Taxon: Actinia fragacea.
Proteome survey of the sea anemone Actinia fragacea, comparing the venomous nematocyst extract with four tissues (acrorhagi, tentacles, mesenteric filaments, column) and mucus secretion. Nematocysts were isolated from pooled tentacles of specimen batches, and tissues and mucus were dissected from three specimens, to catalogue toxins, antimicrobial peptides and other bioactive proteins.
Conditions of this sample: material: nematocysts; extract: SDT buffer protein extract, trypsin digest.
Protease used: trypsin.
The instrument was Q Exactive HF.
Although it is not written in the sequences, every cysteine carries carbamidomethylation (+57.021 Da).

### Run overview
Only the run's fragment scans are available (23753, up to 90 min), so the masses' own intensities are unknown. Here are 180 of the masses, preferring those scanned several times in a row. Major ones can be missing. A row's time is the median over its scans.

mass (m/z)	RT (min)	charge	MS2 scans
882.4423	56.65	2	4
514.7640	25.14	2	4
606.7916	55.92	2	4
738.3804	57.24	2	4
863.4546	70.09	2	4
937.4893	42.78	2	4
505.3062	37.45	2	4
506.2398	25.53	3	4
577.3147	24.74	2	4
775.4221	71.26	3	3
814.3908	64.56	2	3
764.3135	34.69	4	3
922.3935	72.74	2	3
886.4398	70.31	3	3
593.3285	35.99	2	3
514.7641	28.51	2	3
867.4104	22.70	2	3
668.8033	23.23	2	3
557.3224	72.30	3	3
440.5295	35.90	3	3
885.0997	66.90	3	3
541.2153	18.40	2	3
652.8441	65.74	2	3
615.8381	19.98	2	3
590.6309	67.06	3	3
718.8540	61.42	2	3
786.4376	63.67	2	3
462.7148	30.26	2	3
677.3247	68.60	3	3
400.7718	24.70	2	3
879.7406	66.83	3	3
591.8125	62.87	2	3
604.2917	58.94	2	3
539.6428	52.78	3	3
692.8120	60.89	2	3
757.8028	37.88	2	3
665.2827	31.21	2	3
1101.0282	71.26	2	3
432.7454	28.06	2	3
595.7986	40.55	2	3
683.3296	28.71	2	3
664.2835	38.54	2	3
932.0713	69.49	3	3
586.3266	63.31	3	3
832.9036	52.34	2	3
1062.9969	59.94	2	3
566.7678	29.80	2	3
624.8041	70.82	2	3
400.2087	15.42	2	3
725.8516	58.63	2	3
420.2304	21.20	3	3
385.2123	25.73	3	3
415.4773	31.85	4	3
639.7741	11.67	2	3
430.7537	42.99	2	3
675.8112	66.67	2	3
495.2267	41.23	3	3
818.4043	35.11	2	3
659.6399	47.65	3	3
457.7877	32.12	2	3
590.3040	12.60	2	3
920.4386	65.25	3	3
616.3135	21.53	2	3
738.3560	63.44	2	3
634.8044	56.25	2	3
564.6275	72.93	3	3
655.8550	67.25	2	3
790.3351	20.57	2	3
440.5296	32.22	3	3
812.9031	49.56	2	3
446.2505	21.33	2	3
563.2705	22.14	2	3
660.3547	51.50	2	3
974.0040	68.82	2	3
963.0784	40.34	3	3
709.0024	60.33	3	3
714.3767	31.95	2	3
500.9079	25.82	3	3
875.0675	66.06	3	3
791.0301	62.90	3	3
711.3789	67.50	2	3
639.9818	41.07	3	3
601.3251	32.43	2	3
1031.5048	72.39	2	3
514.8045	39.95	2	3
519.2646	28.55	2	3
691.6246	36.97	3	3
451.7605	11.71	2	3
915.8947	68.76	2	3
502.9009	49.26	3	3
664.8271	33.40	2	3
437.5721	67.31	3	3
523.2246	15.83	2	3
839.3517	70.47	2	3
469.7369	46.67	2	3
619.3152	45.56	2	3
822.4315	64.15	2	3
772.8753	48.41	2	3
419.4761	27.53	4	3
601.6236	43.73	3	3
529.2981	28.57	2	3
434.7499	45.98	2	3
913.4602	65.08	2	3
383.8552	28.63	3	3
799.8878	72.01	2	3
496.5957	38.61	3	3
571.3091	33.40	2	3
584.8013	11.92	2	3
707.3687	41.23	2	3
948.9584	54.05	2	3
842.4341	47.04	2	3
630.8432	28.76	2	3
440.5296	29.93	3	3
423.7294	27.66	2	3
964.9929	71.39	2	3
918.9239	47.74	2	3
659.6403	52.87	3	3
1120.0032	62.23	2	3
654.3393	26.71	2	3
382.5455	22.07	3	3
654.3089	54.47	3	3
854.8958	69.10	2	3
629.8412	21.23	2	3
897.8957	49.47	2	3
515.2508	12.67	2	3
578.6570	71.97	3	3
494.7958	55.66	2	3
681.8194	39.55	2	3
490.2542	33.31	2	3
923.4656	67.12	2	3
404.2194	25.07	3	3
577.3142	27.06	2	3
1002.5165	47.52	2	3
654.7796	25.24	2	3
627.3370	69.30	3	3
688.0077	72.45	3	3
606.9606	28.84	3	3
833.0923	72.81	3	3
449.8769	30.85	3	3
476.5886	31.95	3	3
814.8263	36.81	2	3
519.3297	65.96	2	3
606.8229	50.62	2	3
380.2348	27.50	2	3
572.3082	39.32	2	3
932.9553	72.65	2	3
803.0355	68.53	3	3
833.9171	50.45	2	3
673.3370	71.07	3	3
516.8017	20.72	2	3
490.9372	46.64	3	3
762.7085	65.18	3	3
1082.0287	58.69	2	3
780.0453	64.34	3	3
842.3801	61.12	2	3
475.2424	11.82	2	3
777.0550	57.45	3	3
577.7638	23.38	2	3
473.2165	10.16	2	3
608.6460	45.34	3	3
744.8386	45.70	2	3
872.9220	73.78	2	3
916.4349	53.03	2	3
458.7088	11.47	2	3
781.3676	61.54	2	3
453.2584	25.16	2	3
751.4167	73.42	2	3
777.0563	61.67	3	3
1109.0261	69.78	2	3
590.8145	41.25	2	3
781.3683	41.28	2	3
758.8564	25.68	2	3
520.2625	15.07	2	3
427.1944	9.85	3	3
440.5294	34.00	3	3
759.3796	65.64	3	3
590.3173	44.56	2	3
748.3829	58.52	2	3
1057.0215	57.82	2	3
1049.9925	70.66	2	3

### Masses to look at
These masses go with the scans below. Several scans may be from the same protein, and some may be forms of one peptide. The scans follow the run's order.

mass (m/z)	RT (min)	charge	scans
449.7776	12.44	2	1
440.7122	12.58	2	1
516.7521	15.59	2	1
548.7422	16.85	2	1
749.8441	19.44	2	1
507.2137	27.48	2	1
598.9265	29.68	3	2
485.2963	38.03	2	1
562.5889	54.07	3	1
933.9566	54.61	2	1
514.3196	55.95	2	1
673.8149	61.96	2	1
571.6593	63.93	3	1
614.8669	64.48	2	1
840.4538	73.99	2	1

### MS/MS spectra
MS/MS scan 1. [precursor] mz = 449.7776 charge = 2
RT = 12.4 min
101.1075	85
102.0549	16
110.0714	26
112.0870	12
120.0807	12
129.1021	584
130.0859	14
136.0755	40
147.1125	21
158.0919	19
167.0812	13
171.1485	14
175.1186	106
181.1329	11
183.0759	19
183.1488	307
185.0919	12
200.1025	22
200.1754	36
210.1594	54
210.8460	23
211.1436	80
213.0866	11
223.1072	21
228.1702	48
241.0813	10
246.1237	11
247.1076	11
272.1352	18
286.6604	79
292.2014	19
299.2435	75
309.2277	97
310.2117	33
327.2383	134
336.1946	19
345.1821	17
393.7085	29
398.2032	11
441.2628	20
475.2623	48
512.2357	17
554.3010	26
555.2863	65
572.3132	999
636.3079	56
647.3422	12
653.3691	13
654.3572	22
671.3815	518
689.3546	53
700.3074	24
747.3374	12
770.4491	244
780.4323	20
Candidates, best first:
- KVVPSVNR | high
Protein: Large ribosomal subunit protein uL2 (LOC116300781, A0A6P8IFR2, Actinia tenebrosa)
Peaks accounted for: a1 = 101.1075; immonium R-17 = 112.0870; y1-17 = 158.0919; internal-PS-18 = 167.0812; y1 = 175.1186; internal-PS = 185.0919; a2 = 200.1754; b2-18 = 210.1594; b2-17 = 211.1436; b2 = 228.1702; y2-17 = 272.1352; y5(2+) = 286.6604; a3 = 299.2435; b3-18 = 309.2277; b3-17 = 310.2117; b3 = 327.2383; y6(2+) = 336.1946; internal-PSVN = 398.2032; p-17(2+) = 441.2628; y4 = 475.2623; y5-18 = 554.3010; y5-17 = 555.2863; y5 = 572.3132; y6-18 = 653.3691; y6-17 = 654.3572; y6 = 671.3815; y7 = 770.4491

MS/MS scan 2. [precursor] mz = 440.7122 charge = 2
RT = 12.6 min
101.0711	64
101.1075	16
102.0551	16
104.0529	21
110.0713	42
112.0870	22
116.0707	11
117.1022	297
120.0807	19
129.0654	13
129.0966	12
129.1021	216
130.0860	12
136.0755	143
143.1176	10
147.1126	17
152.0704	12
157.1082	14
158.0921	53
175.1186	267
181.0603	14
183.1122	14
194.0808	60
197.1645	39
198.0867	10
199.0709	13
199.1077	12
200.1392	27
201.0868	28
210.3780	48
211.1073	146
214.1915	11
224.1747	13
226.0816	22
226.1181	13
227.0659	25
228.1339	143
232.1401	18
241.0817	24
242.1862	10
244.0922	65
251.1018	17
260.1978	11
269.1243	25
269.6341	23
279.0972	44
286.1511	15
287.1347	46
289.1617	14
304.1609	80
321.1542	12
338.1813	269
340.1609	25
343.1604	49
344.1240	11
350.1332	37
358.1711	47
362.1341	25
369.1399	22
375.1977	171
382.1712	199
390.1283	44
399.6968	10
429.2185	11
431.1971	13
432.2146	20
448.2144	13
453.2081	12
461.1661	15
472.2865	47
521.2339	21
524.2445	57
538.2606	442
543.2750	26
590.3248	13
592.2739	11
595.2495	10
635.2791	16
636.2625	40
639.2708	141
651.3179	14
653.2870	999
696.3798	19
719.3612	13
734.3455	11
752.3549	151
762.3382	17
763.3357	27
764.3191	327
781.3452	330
Candidates, best first:
- VQDYAER | high
Protein: Large ribosomal subunit protein uL2 (LOC116300781, A0A6P8IFR2, Actinia tenebrosa)
Peaks accounted for: immonium Q = 101.0711; immonium E = 102.0551; immonium R-17 = 112.0870; immonium Y = 136.0755; y1-18 = 157.1082; y1-17 = 158.0921; y1 = 175.1186; a2 = 200.1392; internal-AE = 201.0868; b2-17 = 211.1073; b2 = 228.1339; internal-QD = 244.0922; internal-DY-28 = 251.1018; y4(2+) = 269.6341; internal-DY = 279.0972; y2-18 = 286.1511; y2-17 = 287.1347; y2 = 304.1609; b3 = 343.1604; internal-DYA = 350.1332; y3-17 = 358.1711; y3 = 375.1977; y6-18(2+) = 382.1712; y4-17 = 521.2339; y4 = 538.2606; y5-18 = 635.2791; y5-17 = 636.2625; y5 = 653.2870; y6-18 = 763.3357; y6-17 = 764.3191; y6 = 781.3452
Likely also present: KLDADYR, charge 2, m/z 440.73; its peaks: b2 = 242.1862; y2 = 338.1813; y3 = 453.2081; y4 = 524.2445; b5 = 543.2750; y5 = 639.2708; y6 = 752.3549

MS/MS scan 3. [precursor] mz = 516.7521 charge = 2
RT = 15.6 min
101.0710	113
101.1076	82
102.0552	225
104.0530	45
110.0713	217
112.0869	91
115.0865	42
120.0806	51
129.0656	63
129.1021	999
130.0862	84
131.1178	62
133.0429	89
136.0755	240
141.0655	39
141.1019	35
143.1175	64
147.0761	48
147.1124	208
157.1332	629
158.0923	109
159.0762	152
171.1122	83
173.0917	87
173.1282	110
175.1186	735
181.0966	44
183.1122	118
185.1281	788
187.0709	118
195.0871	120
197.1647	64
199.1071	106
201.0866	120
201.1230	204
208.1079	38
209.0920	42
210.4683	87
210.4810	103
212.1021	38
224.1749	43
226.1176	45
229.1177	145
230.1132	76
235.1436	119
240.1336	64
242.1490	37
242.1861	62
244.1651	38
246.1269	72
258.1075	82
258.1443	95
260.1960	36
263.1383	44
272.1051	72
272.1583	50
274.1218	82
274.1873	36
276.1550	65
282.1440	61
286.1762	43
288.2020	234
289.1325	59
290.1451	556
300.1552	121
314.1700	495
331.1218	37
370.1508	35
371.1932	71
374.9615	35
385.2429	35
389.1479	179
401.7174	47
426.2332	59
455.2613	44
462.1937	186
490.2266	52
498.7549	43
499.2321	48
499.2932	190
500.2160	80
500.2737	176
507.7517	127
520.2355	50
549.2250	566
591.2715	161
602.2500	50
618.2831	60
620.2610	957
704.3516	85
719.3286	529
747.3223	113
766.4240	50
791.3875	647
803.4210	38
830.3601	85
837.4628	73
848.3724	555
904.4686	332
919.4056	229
Candidates, best first:
- IAEQDETAR | medium
Protein: Nuclear pore complex protein Nup205-like (LOC116288898, A0A6P8H800, Actinia tenebrosa), if the peptide is right
Peaks accounted for: immonium Q = 101.0710; immonium E = 102.0552; immonium R-17 = 112.0869; a2 = 157.1332; y1-17 = 158.0923; y1 = 175.1186; b2 = 185.1281; y4-17(2+) = 230.1132; a3 = 286.1762; b3 = 314.1700; y5 = 591.2715; y6 = 719.3286; y7-18 = 830.3601; y7 = 848.3724; y8 = 919.4056

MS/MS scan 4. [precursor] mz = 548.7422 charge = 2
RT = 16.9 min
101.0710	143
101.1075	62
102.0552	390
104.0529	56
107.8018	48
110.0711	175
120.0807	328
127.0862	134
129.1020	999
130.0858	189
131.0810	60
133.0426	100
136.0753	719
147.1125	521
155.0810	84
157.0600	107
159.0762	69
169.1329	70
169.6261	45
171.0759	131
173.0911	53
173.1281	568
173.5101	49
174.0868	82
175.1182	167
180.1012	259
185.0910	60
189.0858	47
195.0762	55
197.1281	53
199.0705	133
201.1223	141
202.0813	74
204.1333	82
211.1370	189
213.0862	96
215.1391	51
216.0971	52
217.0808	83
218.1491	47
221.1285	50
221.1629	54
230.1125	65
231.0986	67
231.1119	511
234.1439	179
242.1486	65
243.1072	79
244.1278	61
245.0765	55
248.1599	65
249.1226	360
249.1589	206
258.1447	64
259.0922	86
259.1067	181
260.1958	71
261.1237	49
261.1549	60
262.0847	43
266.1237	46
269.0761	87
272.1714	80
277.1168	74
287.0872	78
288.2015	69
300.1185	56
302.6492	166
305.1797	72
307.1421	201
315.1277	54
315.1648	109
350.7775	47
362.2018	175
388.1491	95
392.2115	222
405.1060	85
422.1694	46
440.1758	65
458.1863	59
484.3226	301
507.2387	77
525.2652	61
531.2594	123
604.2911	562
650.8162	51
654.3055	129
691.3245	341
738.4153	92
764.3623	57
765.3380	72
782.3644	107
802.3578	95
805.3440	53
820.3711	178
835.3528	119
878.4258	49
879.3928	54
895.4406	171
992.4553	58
Candidates, best first:
- EFESPDSASK | high
Protein: Nucleolar protein 58 (LOC116295942, A0A6P8HWL4, Actinia tenebrosa)
Peaks accounted for: immonium K = 101.1075; a1 = 102.0552; immonium F = 120.0807; y1-18 = 129.1020; y1-17 = 130.0858; y1 = 147.1125; y2 = 234.1439; a2 = 249.1226; b2-18 = 259.1067; b2 = 277.1168; internal-SPD = 300.1185; y6(2+) = 302.6492; y3 = 305.1797; b3-18 = 388.1491; y4 = 392.2115; internal-PDSAS = 458.1863; y5 = 507.2387; y6 = 604.2911; y7 = 691.3245; y8-18 = 802.3578; y8 = 820.3711

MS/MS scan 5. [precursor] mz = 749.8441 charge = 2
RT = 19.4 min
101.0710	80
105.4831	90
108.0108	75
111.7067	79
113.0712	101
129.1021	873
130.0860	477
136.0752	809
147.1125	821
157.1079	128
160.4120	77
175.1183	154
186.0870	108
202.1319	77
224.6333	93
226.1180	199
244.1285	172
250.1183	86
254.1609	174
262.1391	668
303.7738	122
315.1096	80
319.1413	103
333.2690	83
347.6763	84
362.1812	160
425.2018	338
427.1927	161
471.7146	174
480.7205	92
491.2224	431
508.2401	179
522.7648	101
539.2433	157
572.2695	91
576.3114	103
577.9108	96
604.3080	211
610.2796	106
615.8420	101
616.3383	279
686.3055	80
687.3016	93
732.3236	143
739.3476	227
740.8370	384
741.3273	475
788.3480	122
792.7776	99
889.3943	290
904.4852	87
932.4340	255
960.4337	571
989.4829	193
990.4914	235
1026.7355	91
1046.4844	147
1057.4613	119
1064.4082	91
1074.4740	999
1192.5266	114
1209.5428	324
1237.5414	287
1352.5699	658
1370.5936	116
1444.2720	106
Candidates, best first:
- RPWCSTTANYDK | high
Protein: Epididymal sperm-binding protein 1-like (LOC116287957, A0A6P8HCV8, Actinia tenebrosa)
Peaks accounted for: y1-18 = 129.1021; y1-17 = 130.0860; immonium Y = 136.0752; y1 = 147.1125; internal-AN = 186.0870; y2-18 = 244.1285; b2 = 254.1609; y2 = 262.1391; y3 = 425.2018; b8-18(2+) = 471.7146; b8(2+) = 480.7205; y4 = 539.2433; y5 = 610.2796; b5 = 687.3016; p-18(2+) = 740.8370; p-17(2+) = 741.3273; b6 = 788.3480; b7 = 889.3943; a8 = 932.4340; b8 = 960.4337; a9 = 1046.4844; b9 = 1074.4740; a10 = 1209.5428; b10 = 1237.5414; b11 = 1352.5699

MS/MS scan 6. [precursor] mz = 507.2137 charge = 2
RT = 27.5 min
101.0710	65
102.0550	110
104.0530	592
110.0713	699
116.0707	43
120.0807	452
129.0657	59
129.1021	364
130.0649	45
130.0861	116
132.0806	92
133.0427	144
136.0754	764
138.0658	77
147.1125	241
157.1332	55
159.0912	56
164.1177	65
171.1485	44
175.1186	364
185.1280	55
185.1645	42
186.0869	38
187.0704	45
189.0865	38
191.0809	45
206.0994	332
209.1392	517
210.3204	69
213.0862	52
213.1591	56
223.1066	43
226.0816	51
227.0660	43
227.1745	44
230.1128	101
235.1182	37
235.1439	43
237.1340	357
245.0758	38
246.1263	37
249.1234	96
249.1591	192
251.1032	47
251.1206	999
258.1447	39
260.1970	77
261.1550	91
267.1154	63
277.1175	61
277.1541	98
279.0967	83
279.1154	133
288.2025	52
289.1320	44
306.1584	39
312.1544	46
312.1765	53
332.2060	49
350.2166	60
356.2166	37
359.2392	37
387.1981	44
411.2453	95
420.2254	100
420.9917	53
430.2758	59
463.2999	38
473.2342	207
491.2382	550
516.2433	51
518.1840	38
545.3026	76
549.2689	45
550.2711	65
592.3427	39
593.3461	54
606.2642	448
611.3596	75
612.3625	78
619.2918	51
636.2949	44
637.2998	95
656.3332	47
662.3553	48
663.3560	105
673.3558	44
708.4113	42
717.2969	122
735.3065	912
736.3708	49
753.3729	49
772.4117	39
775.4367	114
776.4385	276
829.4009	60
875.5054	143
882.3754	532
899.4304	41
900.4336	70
Candidates, best first:
- MFEDGQMR | high
Protein: Nucleolar protein 58 (LOC116295942, A0A6P8HWL4, Actinia tenebrosa)
Peaks accounted for: immonium Q = 101.0710; immonium E = 102.0550; immonium M = 104.0530; immonium F = 120.0807; y1 = 175.1186; a2 = 251.1206; b2 = 279.1154; y2-17 = 289.1320; y2 = 306.1584; y4 = 491.2382; y5 = 606.2642; y6-18 = 717.2969; y6 = 735.3065; y7 = 882.3754
Likely also present: HVIIECLK, charge 2, m/z 506.29; its peaks: y1 = 147.1125; b2 = 237.1340; y2 = 260.1970; b3 = 350.2166; y3 = 420.2254; b4 = 463.2999; y4 = 549.2689; b5 = 592.3427; y5 = 662.3553; y6 = 775.4367

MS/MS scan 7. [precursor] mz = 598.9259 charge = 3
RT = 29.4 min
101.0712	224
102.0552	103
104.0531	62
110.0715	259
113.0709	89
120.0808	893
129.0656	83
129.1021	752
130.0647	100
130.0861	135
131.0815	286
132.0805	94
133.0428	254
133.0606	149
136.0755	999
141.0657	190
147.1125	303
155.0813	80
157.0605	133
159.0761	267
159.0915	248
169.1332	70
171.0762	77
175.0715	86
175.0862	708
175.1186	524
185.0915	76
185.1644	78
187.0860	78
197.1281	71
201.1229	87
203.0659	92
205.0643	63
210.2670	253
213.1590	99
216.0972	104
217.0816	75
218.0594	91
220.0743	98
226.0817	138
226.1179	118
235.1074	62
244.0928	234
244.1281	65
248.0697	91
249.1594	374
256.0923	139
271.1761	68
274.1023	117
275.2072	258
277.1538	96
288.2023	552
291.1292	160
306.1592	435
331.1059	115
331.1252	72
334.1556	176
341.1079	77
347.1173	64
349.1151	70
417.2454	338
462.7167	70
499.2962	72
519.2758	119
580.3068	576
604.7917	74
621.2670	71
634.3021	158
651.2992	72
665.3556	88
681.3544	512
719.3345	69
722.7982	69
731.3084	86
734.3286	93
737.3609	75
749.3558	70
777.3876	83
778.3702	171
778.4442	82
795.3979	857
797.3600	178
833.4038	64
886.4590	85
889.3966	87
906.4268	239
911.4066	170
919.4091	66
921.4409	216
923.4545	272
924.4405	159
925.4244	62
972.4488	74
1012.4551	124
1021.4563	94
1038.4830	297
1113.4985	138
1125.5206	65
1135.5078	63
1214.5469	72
Candidates, best first:
- FWCSTTTNYDEDKK | high
Protein: Epididymal sperm-binding protein 1-like (LOC116287957, A0A6P8HCV8, Actinia tenebrosa)
Peaks accounted for: immonium E = 102.0552; immonium F = 120.0808; y1-18 = 129.1021; y1-17 = 130.0861; immonium C(cam) = 133.0428; immonium Y = 136.0755; y1 = 147.1125; immonium W = 159.0915; y2 = 275.2072; a2 = 306.1592; internal-CST-18 = 331.1059; b2 = 334.1556; internal-CST = 349.1151; y4 = 519.2758; y5 = 634.3021; y11(2+) = 651.2992; y12-17(2+) = 722.7982; y12(2+) = 731.3084; y6 = 797.3600; y7 = 911.4066; y8 = 1012.4551; y9 = 1113.4985; y10 = 1214.5469

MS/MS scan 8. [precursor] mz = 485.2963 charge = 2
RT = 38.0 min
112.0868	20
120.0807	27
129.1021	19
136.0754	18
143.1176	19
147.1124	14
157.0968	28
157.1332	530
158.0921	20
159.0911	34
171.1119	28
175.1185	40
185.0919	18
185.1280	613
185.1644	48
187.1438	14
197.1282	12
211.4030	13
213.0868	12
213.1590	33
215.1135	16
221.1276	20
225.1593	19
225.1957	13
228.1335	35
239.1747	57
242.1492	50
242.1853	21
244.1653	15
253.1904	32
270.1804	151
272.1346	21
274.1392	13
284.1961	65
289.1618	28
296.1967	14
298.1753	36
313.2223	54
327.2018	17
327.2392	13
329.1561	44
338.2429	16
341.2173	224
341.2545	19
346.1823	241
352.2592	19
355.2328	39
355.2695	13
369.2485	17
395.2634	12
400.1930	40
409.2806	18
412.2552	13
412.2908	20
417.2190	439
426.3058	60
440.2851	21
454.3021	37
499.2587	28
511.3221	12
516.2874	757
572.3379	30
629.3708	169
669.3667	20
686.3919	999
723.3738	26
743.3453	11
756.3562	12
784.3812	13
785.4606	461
Candidates, best first:
- ALVGIVAGGGR | high
Protein: Large ribosomal subunit protein uL2 (LOC116300781, A0A6P8IFR2, Actinia tenebrosa)
Peaks accounted for: immonium R-17 = 112.0868; internal-VG-28 = 129.1021; internal-GI-28 = 143.1176; internal-VG = 157.0968; a2 = 157.1332; y1-17 = 158.0921; internal-GI = 171.1119; y1 = 175.1185; b2 = 185.1280; internal-LV-28 = 185.1644; internal-LV = 213.1590; y2-17 = 215.1135; internal-VAG = 228.1335; internal-LVG = 270.1804; y3-17 = 272.1346; b3 = 284.1961; y3 = 289.1618; a4 = 313.2223; y4-17 = 329.1561; b4 = 341.2173; y4 = 346.1823; internal-VGIV = 369.2485; y5-17 = 400.1930; y5 = 417.2190; a5 = 426.3058; b5 = 454.3021; y6-17 = 499.2587; y6 = 516.2874; y7 = 629.3708; y8-17 = 669.3667; y8 = 686.3919; y9 = 785.4606

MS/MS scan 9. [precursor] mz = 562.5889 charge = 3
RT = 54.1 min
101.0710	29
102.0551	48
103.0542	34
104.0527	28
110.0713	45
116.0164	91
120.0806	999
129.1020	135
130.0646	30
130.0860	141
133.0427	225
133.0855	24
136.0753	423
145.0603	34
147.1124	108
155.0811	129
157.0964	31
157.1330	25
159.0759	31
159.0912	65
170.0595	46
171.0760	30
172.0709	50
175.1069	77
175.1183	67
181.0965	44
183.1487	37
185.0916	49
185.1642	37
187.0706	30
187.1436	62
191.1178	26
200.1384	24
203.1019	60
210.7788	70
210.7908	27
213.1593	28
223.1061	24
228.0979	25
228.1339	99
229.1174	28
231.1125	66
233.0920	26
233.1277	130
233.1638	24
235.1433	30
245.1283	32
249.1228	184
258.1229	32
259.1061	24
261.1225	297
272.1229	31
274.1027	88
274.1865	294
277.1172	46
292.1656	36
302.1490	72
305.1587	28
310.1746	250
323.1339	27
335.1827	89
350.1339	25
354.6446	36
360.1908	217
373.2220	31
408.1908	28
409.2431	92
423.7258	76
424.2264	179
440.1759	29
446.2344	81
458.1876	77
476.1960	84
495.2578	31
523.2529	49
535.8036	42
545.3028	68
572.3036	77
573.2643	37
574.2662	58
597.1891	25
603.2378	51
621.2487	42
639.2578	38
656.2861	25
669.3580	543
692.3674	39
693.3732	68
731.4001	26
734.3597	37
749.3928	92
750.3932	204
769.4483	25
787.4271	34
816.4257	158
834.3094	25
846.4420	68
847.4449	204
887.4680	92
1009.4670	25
Candidates, best first:
- TTSGEYCAFP(ox)FVYK | low
Protein: Epididymal sperm-binding protein 1-like (LOC116287957, A0A6P8HCV8, Actinia tenebrosa), if the peptide is right
Peaks accounted for: immonium E = 102.0551; immonium F = 120.0806; y1-18 = 129.1020; y1-17 = 130.0860; immonium C(cam) = 133.0427; immonium Y = 136.0753; y1 = 147.1124; a2 = 175.1069; b2-18 = 185.0916; b2 = 203.1019; b3-18 = 272.1229; internal-SGE = 274.1027; y2-18 = 292.1656; y2 = 310.1746; y5(2+) = 335.1827; internal-GEY = 350.1339; internal-P(ox)FV = 360.1908; internal-FP(ox)F = 408.1908; y3 = 409.2431; b5-18 = 458.1876; b5 = 476.1960; internal-P(ox)FVY = 523.2529; b6-18 = 621.2487; b6 = 639.2578; y5 = 669.3580; y6 = 816.4257; y7 = 887.4680

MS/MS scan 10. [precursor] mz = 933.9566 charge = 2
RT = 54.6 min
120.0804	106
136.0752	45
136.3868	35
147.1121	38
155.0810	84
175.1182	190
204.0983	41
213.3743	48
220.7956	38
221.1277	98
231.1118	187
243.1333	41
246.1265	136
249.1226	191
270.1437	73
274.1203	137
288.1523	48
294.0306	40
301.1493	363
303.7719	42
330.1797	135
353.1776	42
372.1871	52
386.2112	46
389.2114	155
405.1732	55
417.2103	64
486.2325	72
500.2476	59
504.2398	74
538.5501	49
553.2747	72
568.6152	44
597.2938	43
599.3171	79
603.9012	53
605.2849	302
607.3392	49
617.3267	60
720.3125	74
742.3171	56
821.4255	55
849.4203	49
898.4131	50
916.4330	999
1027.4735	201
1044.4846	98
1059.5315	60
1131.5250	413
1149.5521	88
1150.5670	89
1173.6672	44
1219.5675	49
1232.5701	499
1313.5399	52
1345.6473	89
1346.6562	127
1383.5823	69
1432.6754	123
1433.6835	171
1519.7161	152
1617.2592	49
Candidates, best first:
- FTVSSLTSQPVDTDVDR | high
Protein: Phosphofurin acidic cluster sorting protein 2-like (LOC116294415, A0A6P8HYY0, Actinia tenebrosa)
Peaks accounted for: immonium F = 120.0804; y1 = 175.1182; a2 = 221.1277; b2-18 = 231.1118; b2 = 249.1226; internal-TVS-18 = 270.1437; internal-TVS = 288.1523; b3-18 = 330.1797; y3-17 = 372.1871; y3 = 389.2114; b4-18 = 417.2103; y4-18 = 486.2325; y4 = 504.2398; y5 = 605.2849; b6-18 = 617.3267; y6 = 720.3125; y8-18 = 898.4131; y8 = 916.4330; y9-17 = 1027.4735; y9 = 1044.4846; y10 = 1131.5250; y11 = 1232.5701; y12 = 1345.6473; b13-17 = 1346.6562; y13 = 1432.6754; y13 M+1 = 1433.6835; y14 = 1519.7161

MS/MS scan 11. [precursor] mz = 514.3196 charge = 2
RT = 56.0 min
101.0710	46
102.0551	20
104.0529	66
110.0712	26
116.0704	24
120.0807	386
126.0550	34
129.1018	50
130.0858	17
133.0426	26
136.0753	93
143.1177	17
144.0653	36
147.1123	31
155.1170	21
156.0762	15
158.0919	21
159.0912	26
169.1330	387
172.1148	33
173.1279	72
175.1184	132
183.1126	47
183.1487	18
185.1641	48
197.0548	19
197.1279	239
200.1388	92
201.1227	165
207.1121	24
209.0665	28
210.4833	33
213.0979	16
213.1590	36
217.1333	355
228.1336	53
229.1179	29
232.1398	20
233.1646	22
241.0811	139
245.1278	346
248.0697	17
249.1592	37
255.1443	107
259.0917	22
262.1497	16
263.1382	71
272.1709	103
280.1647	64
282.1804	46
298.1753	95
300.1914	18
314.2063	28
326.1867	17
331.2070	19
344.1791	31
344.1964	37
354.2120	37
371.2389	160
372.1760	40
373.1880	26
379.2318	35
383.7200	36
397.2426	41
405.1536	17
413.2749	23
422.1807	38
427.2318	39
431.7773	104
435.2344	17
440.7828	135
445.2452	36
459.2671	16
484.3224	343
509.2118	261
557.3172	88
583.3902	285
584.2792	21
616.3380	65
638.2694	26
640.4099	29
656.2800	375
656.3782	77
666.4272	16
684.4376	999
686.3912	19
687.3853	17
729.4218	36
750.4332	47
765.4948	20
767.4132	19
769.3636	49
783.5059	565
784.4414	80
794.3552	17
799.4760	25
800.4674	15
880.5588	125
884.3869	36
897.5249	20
Candidates, best first:
- FPVTVIVPR | high
Protein: Tripeptidyl-peptidase 2 (LOC116291795, A0A6P8HGB2, Actinia tenebrosa)
Peaks accounted for: immonium F = 120.0807; y1-17 = 158.0919; internal-PV-28 = 169.1330; internal-VT-28 = 173.1279; y1 = 175.1184; internal-VT-18 = 183.1126; internal-VI-28 = 185.1641; internal-PV = 197.1279; internal-VT = 201.1227; internal-VI = 213.1590; a2 = 217.1333; b2 = 245.1278; y2-17 = 255.1443; y2 = 272.1709; internal-PVT-18 = 280.1647; internal-VTV-18 = 282.1804; internal-PVT = 298.1753; internal-VTV = 300.1914; internal-TVI = 314.2063; b3-18 = 326.1867; b3 = 344.1964; y3-17 = 354.2120; y3 = 371.2389; internal-PVTV = 397.2426; internal-VTVI = 413.2749; b4-18 = 427.2318; y8-18(2+) = 431.7773; y8(2+) = 440.7828; b4 = 445.2452; y4 = 484.3224; y5 = 583.3902; y6-18 = 666.4272; y6 = 684.4376; y7-18 = 765.4948; y7 = 783.5059; y8 = 880.5588
Likely also present: MLQVWPVR, charge 2, m/z 514.79; its peaks: b3 = 373.1880; y4 = 557.3172; y6 = 784.4414; y7 = 897.5249

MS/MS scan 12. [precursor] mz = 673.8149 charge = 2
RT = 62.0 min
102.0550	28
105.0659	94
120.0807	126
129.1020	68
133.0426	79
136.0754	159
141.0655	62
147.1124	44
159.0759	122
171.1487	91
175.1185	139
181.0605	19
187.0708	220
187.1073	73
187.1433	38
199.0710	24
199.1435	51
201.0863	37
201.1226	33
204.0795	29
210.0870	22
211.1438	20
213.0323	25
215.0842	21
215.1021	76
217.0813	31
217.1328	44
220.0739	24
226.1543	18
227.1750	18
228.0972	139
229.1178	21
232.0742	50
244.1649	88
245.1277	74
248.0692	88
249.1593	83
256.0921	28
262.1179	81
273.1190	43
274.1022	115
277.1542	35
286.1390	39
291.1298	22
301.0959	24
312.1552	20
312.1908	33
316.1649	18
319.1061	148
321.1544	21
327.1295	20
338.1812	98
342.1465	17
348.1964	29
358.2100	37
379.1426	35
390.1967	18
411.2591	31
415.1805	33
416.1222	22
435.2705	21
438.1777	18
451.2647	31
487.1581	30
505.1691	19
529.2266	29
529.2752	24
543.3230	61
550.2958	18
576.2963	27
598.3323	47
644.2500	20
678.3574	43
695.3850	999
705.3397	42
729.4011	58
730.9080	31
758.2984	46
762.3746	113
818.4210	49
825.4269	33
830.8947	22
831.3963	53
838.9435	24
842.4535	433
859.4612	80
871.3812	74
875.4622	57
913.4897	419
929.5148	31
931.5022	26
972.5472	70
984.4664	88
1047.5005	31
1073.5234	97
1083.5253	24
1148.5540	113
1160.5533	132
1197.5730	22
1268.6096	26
Candidates, best first:
- GESCAFPFIYR | high
Protein: Epididymal sperm-binding protein 1-like (LOC116287957, A0A6P8HCV8, Actinia tenebrosa)
Peaks accounted for: immonium E = 102.0550; immonium F = 120.0807; immonium C(cam) = 133.0426; immonium Y = 136.0754; a2 = 159.0759; y1 = 175.1185; b2 = 187.0708; internal-ES-18 = 199.0710; internal-CA-28 = 204.0795; internal-ES = 217.0813; internal-FP-28 = 217.1328; internal-SC-28 = 220.0739; internal-CA = 232.0742; internal-FP = 245.1277; internal-SC = 248.0692; internal-IY-28 = 249.1593; b3-18 = 256.0921; b3 = 274.1022; internal-IY = 277.1542; internal-SCA-18 = 301.0959; internal-AFP = 316.1649; internal-SCA = 319.1061; y2-17 = 321.1544; y2 = 338.1812; y5(2+) = 348.1964; internal-PFI = 358.2100; internal-CAF = 379.1426; b4-18 = 416.1222; y3 = 451.2647; b5-18 = 487.1581; b5 = 505.1691; y4 = 598.3323; y5-17 = 678.3574; y5 = 695.3850; y6-17 = 825.4269; y6 = 842.4535; y7 = 913.4897; y8 = 1073.5234; y9 = 1160.5533

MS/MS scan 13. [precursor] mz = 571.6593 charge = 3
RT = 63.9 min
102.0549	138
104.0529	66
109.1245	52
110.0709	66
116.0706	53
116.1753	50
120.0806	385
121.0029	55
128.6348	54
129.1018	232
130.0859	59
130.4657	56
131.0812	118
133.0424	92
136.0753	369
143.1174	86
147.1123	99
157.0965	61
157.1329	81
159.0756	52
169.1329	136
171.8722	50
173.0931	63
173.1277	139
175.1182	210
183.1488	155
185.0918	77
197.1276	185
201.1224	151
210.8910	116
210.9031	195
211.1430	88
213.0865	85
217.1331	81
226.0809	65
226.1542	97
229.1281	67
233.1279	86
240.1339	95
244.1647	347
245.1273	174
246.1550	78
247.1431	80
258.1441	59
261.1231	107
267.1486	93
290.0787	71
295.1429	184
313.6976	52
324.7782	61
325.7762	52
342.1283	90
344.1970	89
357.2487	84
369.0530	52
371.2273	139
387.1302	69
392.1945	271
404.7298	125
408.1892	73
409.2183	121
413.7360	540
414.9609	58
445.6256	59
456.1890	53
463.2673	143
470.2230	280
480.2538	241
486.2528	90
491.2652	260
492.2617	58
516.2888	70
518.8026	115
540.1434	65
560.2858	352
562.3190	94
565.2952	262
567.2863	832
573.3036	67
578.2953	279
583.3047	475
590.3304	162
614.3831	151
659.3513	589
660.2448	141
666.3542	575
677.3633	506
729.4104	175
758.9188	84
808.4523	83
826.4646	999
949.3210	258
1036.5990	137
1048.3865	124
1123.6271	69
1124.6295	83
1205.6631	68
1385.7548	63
Candidates, best first:
- VPFFVSPLPDEKLPK | high
Protein: Tripeptidyl-peptidase 2 (LOC116291795, A0A6P8HGB2, Actinia tenebrosa)
Peaks accounted for: immonium E = 102.0549; immonium F = 120.0806; y1-18 = 129.1018; y1-17 = 130.0859; y1 = 147.1123; a2 = 169.1329; b2 = 197.1276; y2-18 = 226.1542; y2 = 244.1647; internal-PDE = 342.1283; b3 = 344.1970; y3 = 357.2487; internal-EKL = 371.2273; internal-PFF = 392.1945; y7-18(2+) = 404.7298; y7(2+) = 413.7360; a4 = 463.2673; internal-PDEK = 470.2230; internal-DEKL = 486.2528; b4 = 491.2652; y9(2+) = 518.8026; y10(2+) = 562.3190; internal-PFFVS = 578.2953; internal-PDEKL = 583.3047; b5 = 590.3304; y5 = 614.3831; b6-18 = 659.3513; b6 = 677.3633; y6 = 729.4104; y13(2+) = 758.9188; y7-18 = 808.4523; y7 = 826.4646; y9 = 1036.5990; y10 = 1123.6271; y10 M+1 = 1124.6295; y11-17 = 1205.6631

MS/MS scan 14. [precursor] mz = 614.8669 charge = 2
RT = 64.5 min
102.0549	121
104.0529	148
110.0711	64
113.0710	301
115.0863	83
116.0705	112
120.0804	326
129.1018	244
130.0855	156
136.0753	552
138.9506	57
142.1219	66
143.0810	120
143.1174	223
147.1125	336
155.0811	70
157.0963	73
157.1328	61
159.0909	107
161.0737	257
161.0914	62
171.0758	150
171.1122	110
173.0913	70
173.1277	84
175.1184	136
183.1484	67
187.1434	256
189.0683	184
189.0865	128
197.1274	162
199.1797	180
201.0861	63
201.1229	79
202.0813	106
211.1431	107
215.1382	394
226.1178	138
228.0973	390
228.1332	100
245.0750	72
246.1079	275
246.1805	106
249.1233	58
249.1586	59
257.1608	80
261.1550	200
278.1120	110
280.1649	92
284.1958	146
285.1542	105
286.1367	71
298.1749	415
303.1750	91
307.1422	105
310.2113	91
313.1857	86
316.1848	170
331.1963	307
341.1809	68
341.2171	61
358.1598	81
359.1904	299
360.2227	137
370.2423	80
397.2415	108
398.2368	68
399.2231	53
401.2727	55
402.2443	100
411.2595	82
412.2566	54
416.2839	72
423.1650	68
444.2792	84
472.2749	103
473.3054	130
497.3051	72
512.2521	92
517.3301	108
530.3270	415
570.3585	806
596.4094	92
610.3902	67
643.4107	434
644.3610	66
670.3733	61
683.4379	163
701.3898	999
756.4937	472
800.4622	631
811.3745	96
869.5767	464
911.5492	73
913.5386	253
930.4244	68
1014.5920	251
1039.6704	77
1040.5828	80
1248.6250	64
Candidates, best first:
- LTTLVGELVGAR | high
Protein: Nucleolar protein 58 (LOC116295942, A0A6P8HWL4, Actinia tenebrosa)
Peaks accounted for: immonium E = 102.0549; y1 = 175.1184; a2 = 187.1434; b2-18 = 197.1274; b2 = 215.1382; internal-VGA = 228.1332; internal-VGE = 286.1367; b3-18 = 298.1749; y3 = 303.1750; b3 = 316.1848; internal-LVGA = 341.2171; internal-LVGE = 399.2231; y4 = 402.2443; b4-18 = 411.2595; y6 = 644.3610; y7 = 701.3898; y8 = 800.4622; y9 = 913.5386; y10 = 1014.5920

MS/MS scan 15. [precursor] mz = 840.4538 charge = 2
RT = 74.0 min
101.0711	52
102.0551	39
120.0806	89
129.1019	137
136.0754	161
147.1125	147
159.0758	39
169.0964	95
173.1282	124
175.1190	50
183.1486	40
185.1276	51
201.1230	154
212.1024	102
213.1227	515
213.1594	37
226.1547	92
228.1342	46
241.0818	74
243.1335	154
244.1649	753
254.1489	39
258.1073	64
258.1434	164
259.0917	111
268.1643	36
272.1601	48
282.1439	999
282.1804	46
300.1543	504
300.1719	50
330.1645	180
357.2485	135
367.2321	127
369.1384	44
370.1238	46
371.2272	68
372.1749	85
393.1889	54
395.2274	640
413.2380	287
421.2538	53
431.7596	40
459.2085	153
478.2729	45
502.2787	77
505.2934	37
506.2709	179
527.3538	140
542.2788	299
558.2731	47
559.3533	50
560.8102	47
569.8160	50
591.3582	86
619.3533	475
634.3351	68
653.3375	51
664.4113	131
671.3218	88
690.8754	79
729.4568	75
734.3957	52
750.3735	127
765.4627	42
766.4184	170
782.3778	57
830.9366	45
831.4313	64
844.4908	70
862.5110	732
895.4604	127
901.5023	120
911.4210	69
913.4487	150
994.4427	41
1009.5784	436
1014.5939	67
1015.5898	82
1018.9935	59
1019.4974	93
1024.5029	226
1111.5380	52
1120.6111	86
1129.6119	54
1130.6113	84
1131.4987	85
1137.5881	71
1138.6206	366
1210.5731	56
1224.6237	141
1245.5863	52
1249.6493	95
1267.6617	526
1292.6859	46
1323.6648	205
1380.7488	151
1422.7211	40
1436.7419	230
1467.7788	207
Candidates, best first:
- (ac)-AVSLEEFPTHGLLPK | high
Protein: Tripeptidyl-peptidase 2 (LOC116291795, A0A6P8HGB2, Actinia tenebrosa)
Peaks accounted for: immonium E = 102.0551; immonium F = 120.0806; y1-18 = 129.1019; y1 = 147.1125; internal-SL-28 = 173.1282; a2 = 185.1276; internal-SL = 201.1230; b2 = 213.1227; y2-18 = 226.1547; internal-EE-18 = 241.0818; internal-LE = 243.1335; y2 = 244.1649; internal-EE = 259.0917; a3 = 272.1601; b3-18 = 282.1439; b3 = 300.1543; internal-SLE = 330.1645; y3 = 357.2485; internal-LEE = 372.1749; internal-PTHG = 393.1889; b4-18 = 395.2274; b4 = 413.2380; internal-HGLL = 421.2538; y8(2+) = 431.7596; internal-SLEE = 459.2085; y9(2+) = 505.2934; internal-PTHGL = 506.2709; y5 = 527.3538; b5 = 542.2788; y10-18(2+) = 560.8102; y10(2+) = 569.8160; internal-PTHGLL = 619.3533; y11(2+) = 634.3351; y6 = 664.4113; b6 = 671.3218; y12(2+) = 690.8754; y13(2+) = 734.3957; y7 = 765.4627; y8 = 862.5110; y9 = 1009.5784; y10-18 = 1120.6111; y10 = 1138.6206; b11 = 1210.5731; y11-18 = 1249.6493; y11 = 1267.6617; b12 = 1323.6648; y12 = 1380.7488; b13 = 1436.7419; y13 = 1467.7788

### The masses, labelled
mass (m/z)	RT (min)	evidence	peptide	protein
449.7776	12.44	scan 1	KVVPSVNR	Large ribosomal subunit protein uL2 (A0A6P8IFR2)
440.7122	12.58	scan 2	VQDYAER	Large ribosomal subunit protein uL2 (A0A6P8IFR2)
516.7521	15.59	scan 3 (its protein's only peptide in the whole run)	IAEQDETAR (uncertain)	Nuclear pore complex protein Nup205-like (A0A6P8H800), if the peptide is right (rests on one peptide)
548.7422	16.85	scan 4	EFESPDSASK	Nucleolar protein 58 (A0A6P8HWL4)
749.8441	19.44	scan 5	RPWCSTTANYDK	Epididymal sperm-binding protein 1-like (A0A6P8HCV8)
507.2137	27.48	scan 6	MFEDGQMR	Nucleolar protein 58 (A0A6P8HWL4)
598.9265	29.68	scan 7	FWCSTTTNYDEDKK	Epididymal sperm-binding protein 1-like (A0A6P8HCV8)
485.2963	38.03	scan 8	ALVGIVAGGGR	Large ribosomal subunit protein uL2 (A0A6P8IFR2)
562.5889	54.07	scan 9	TTSGEYCAFP(ox)FVYK (uncertain)	Epididymal sperm-binding protein 1-like (A0A6P8HCV8), if the peptide is right
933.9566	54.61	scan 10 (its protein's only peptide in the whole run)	FTVSSLTSQPVDTDVDR	Phosphofurin acidic cluster sorting protein 2-like (A0A6P8HYY0) (rests on one peptide)
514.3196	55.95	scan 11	FPVTVIVPR	Tripeptidyl-peptidase 2 (A0A6P8HGB2)
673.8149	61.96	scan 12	GESCAFPFIYR	Epididymal sperm-binding protein 1-like (A0A6P8HCV8)
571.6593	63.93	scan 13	VPFFVSPLPDEKLPK	Tripeptidyl-peptidase 2 (A0A6P8HGB2)
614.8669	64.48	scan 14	LTTLVGELVGAR	Nucleolar protein 58 (A0A6P8HWL4)
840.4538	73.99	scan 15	(ac)-AVSLEEFPTHGLLPK	Tripeptidyl-peptidase 2 (A0A6P8HGB2)

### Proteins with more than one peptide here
- Scans 1, 2 and 8: 3 peptides of Large ribosomal subunit protein uL2 (LOC116300781, A0A6P8IFR2, Actinia tenebrosa). These scans cover residues 31-37 and 156-174 of its 258 residues.
- Scans 4, 6 and 14: 3 peptides of Nucleolar protein 58 (LOC116295942, A0A6P8HWL4, Actinia tenebrosa). These scans cover residues 31-40, 287-298 and 398-405 of its 523 residues.
- Scans 5, 7 and 12: 3 peptides of Epididymal sperm-binding protein 1-like (LOC116287957, A0A6P8HCV8, Actinia tenebrosa). These scans cover residues 84-94, 162-173 and 218-231 of its 294 residues. Scan 9 may belong here too.
- Scans 11, 13 and 15: 3 peptides of Tripeptidyl-peptidase 2 (LOC116291795, A0A6P8HGB2, Actinia tenebrosa). These scans cover residues 2-16, 630-638 and 947-961 of its 1247 residues.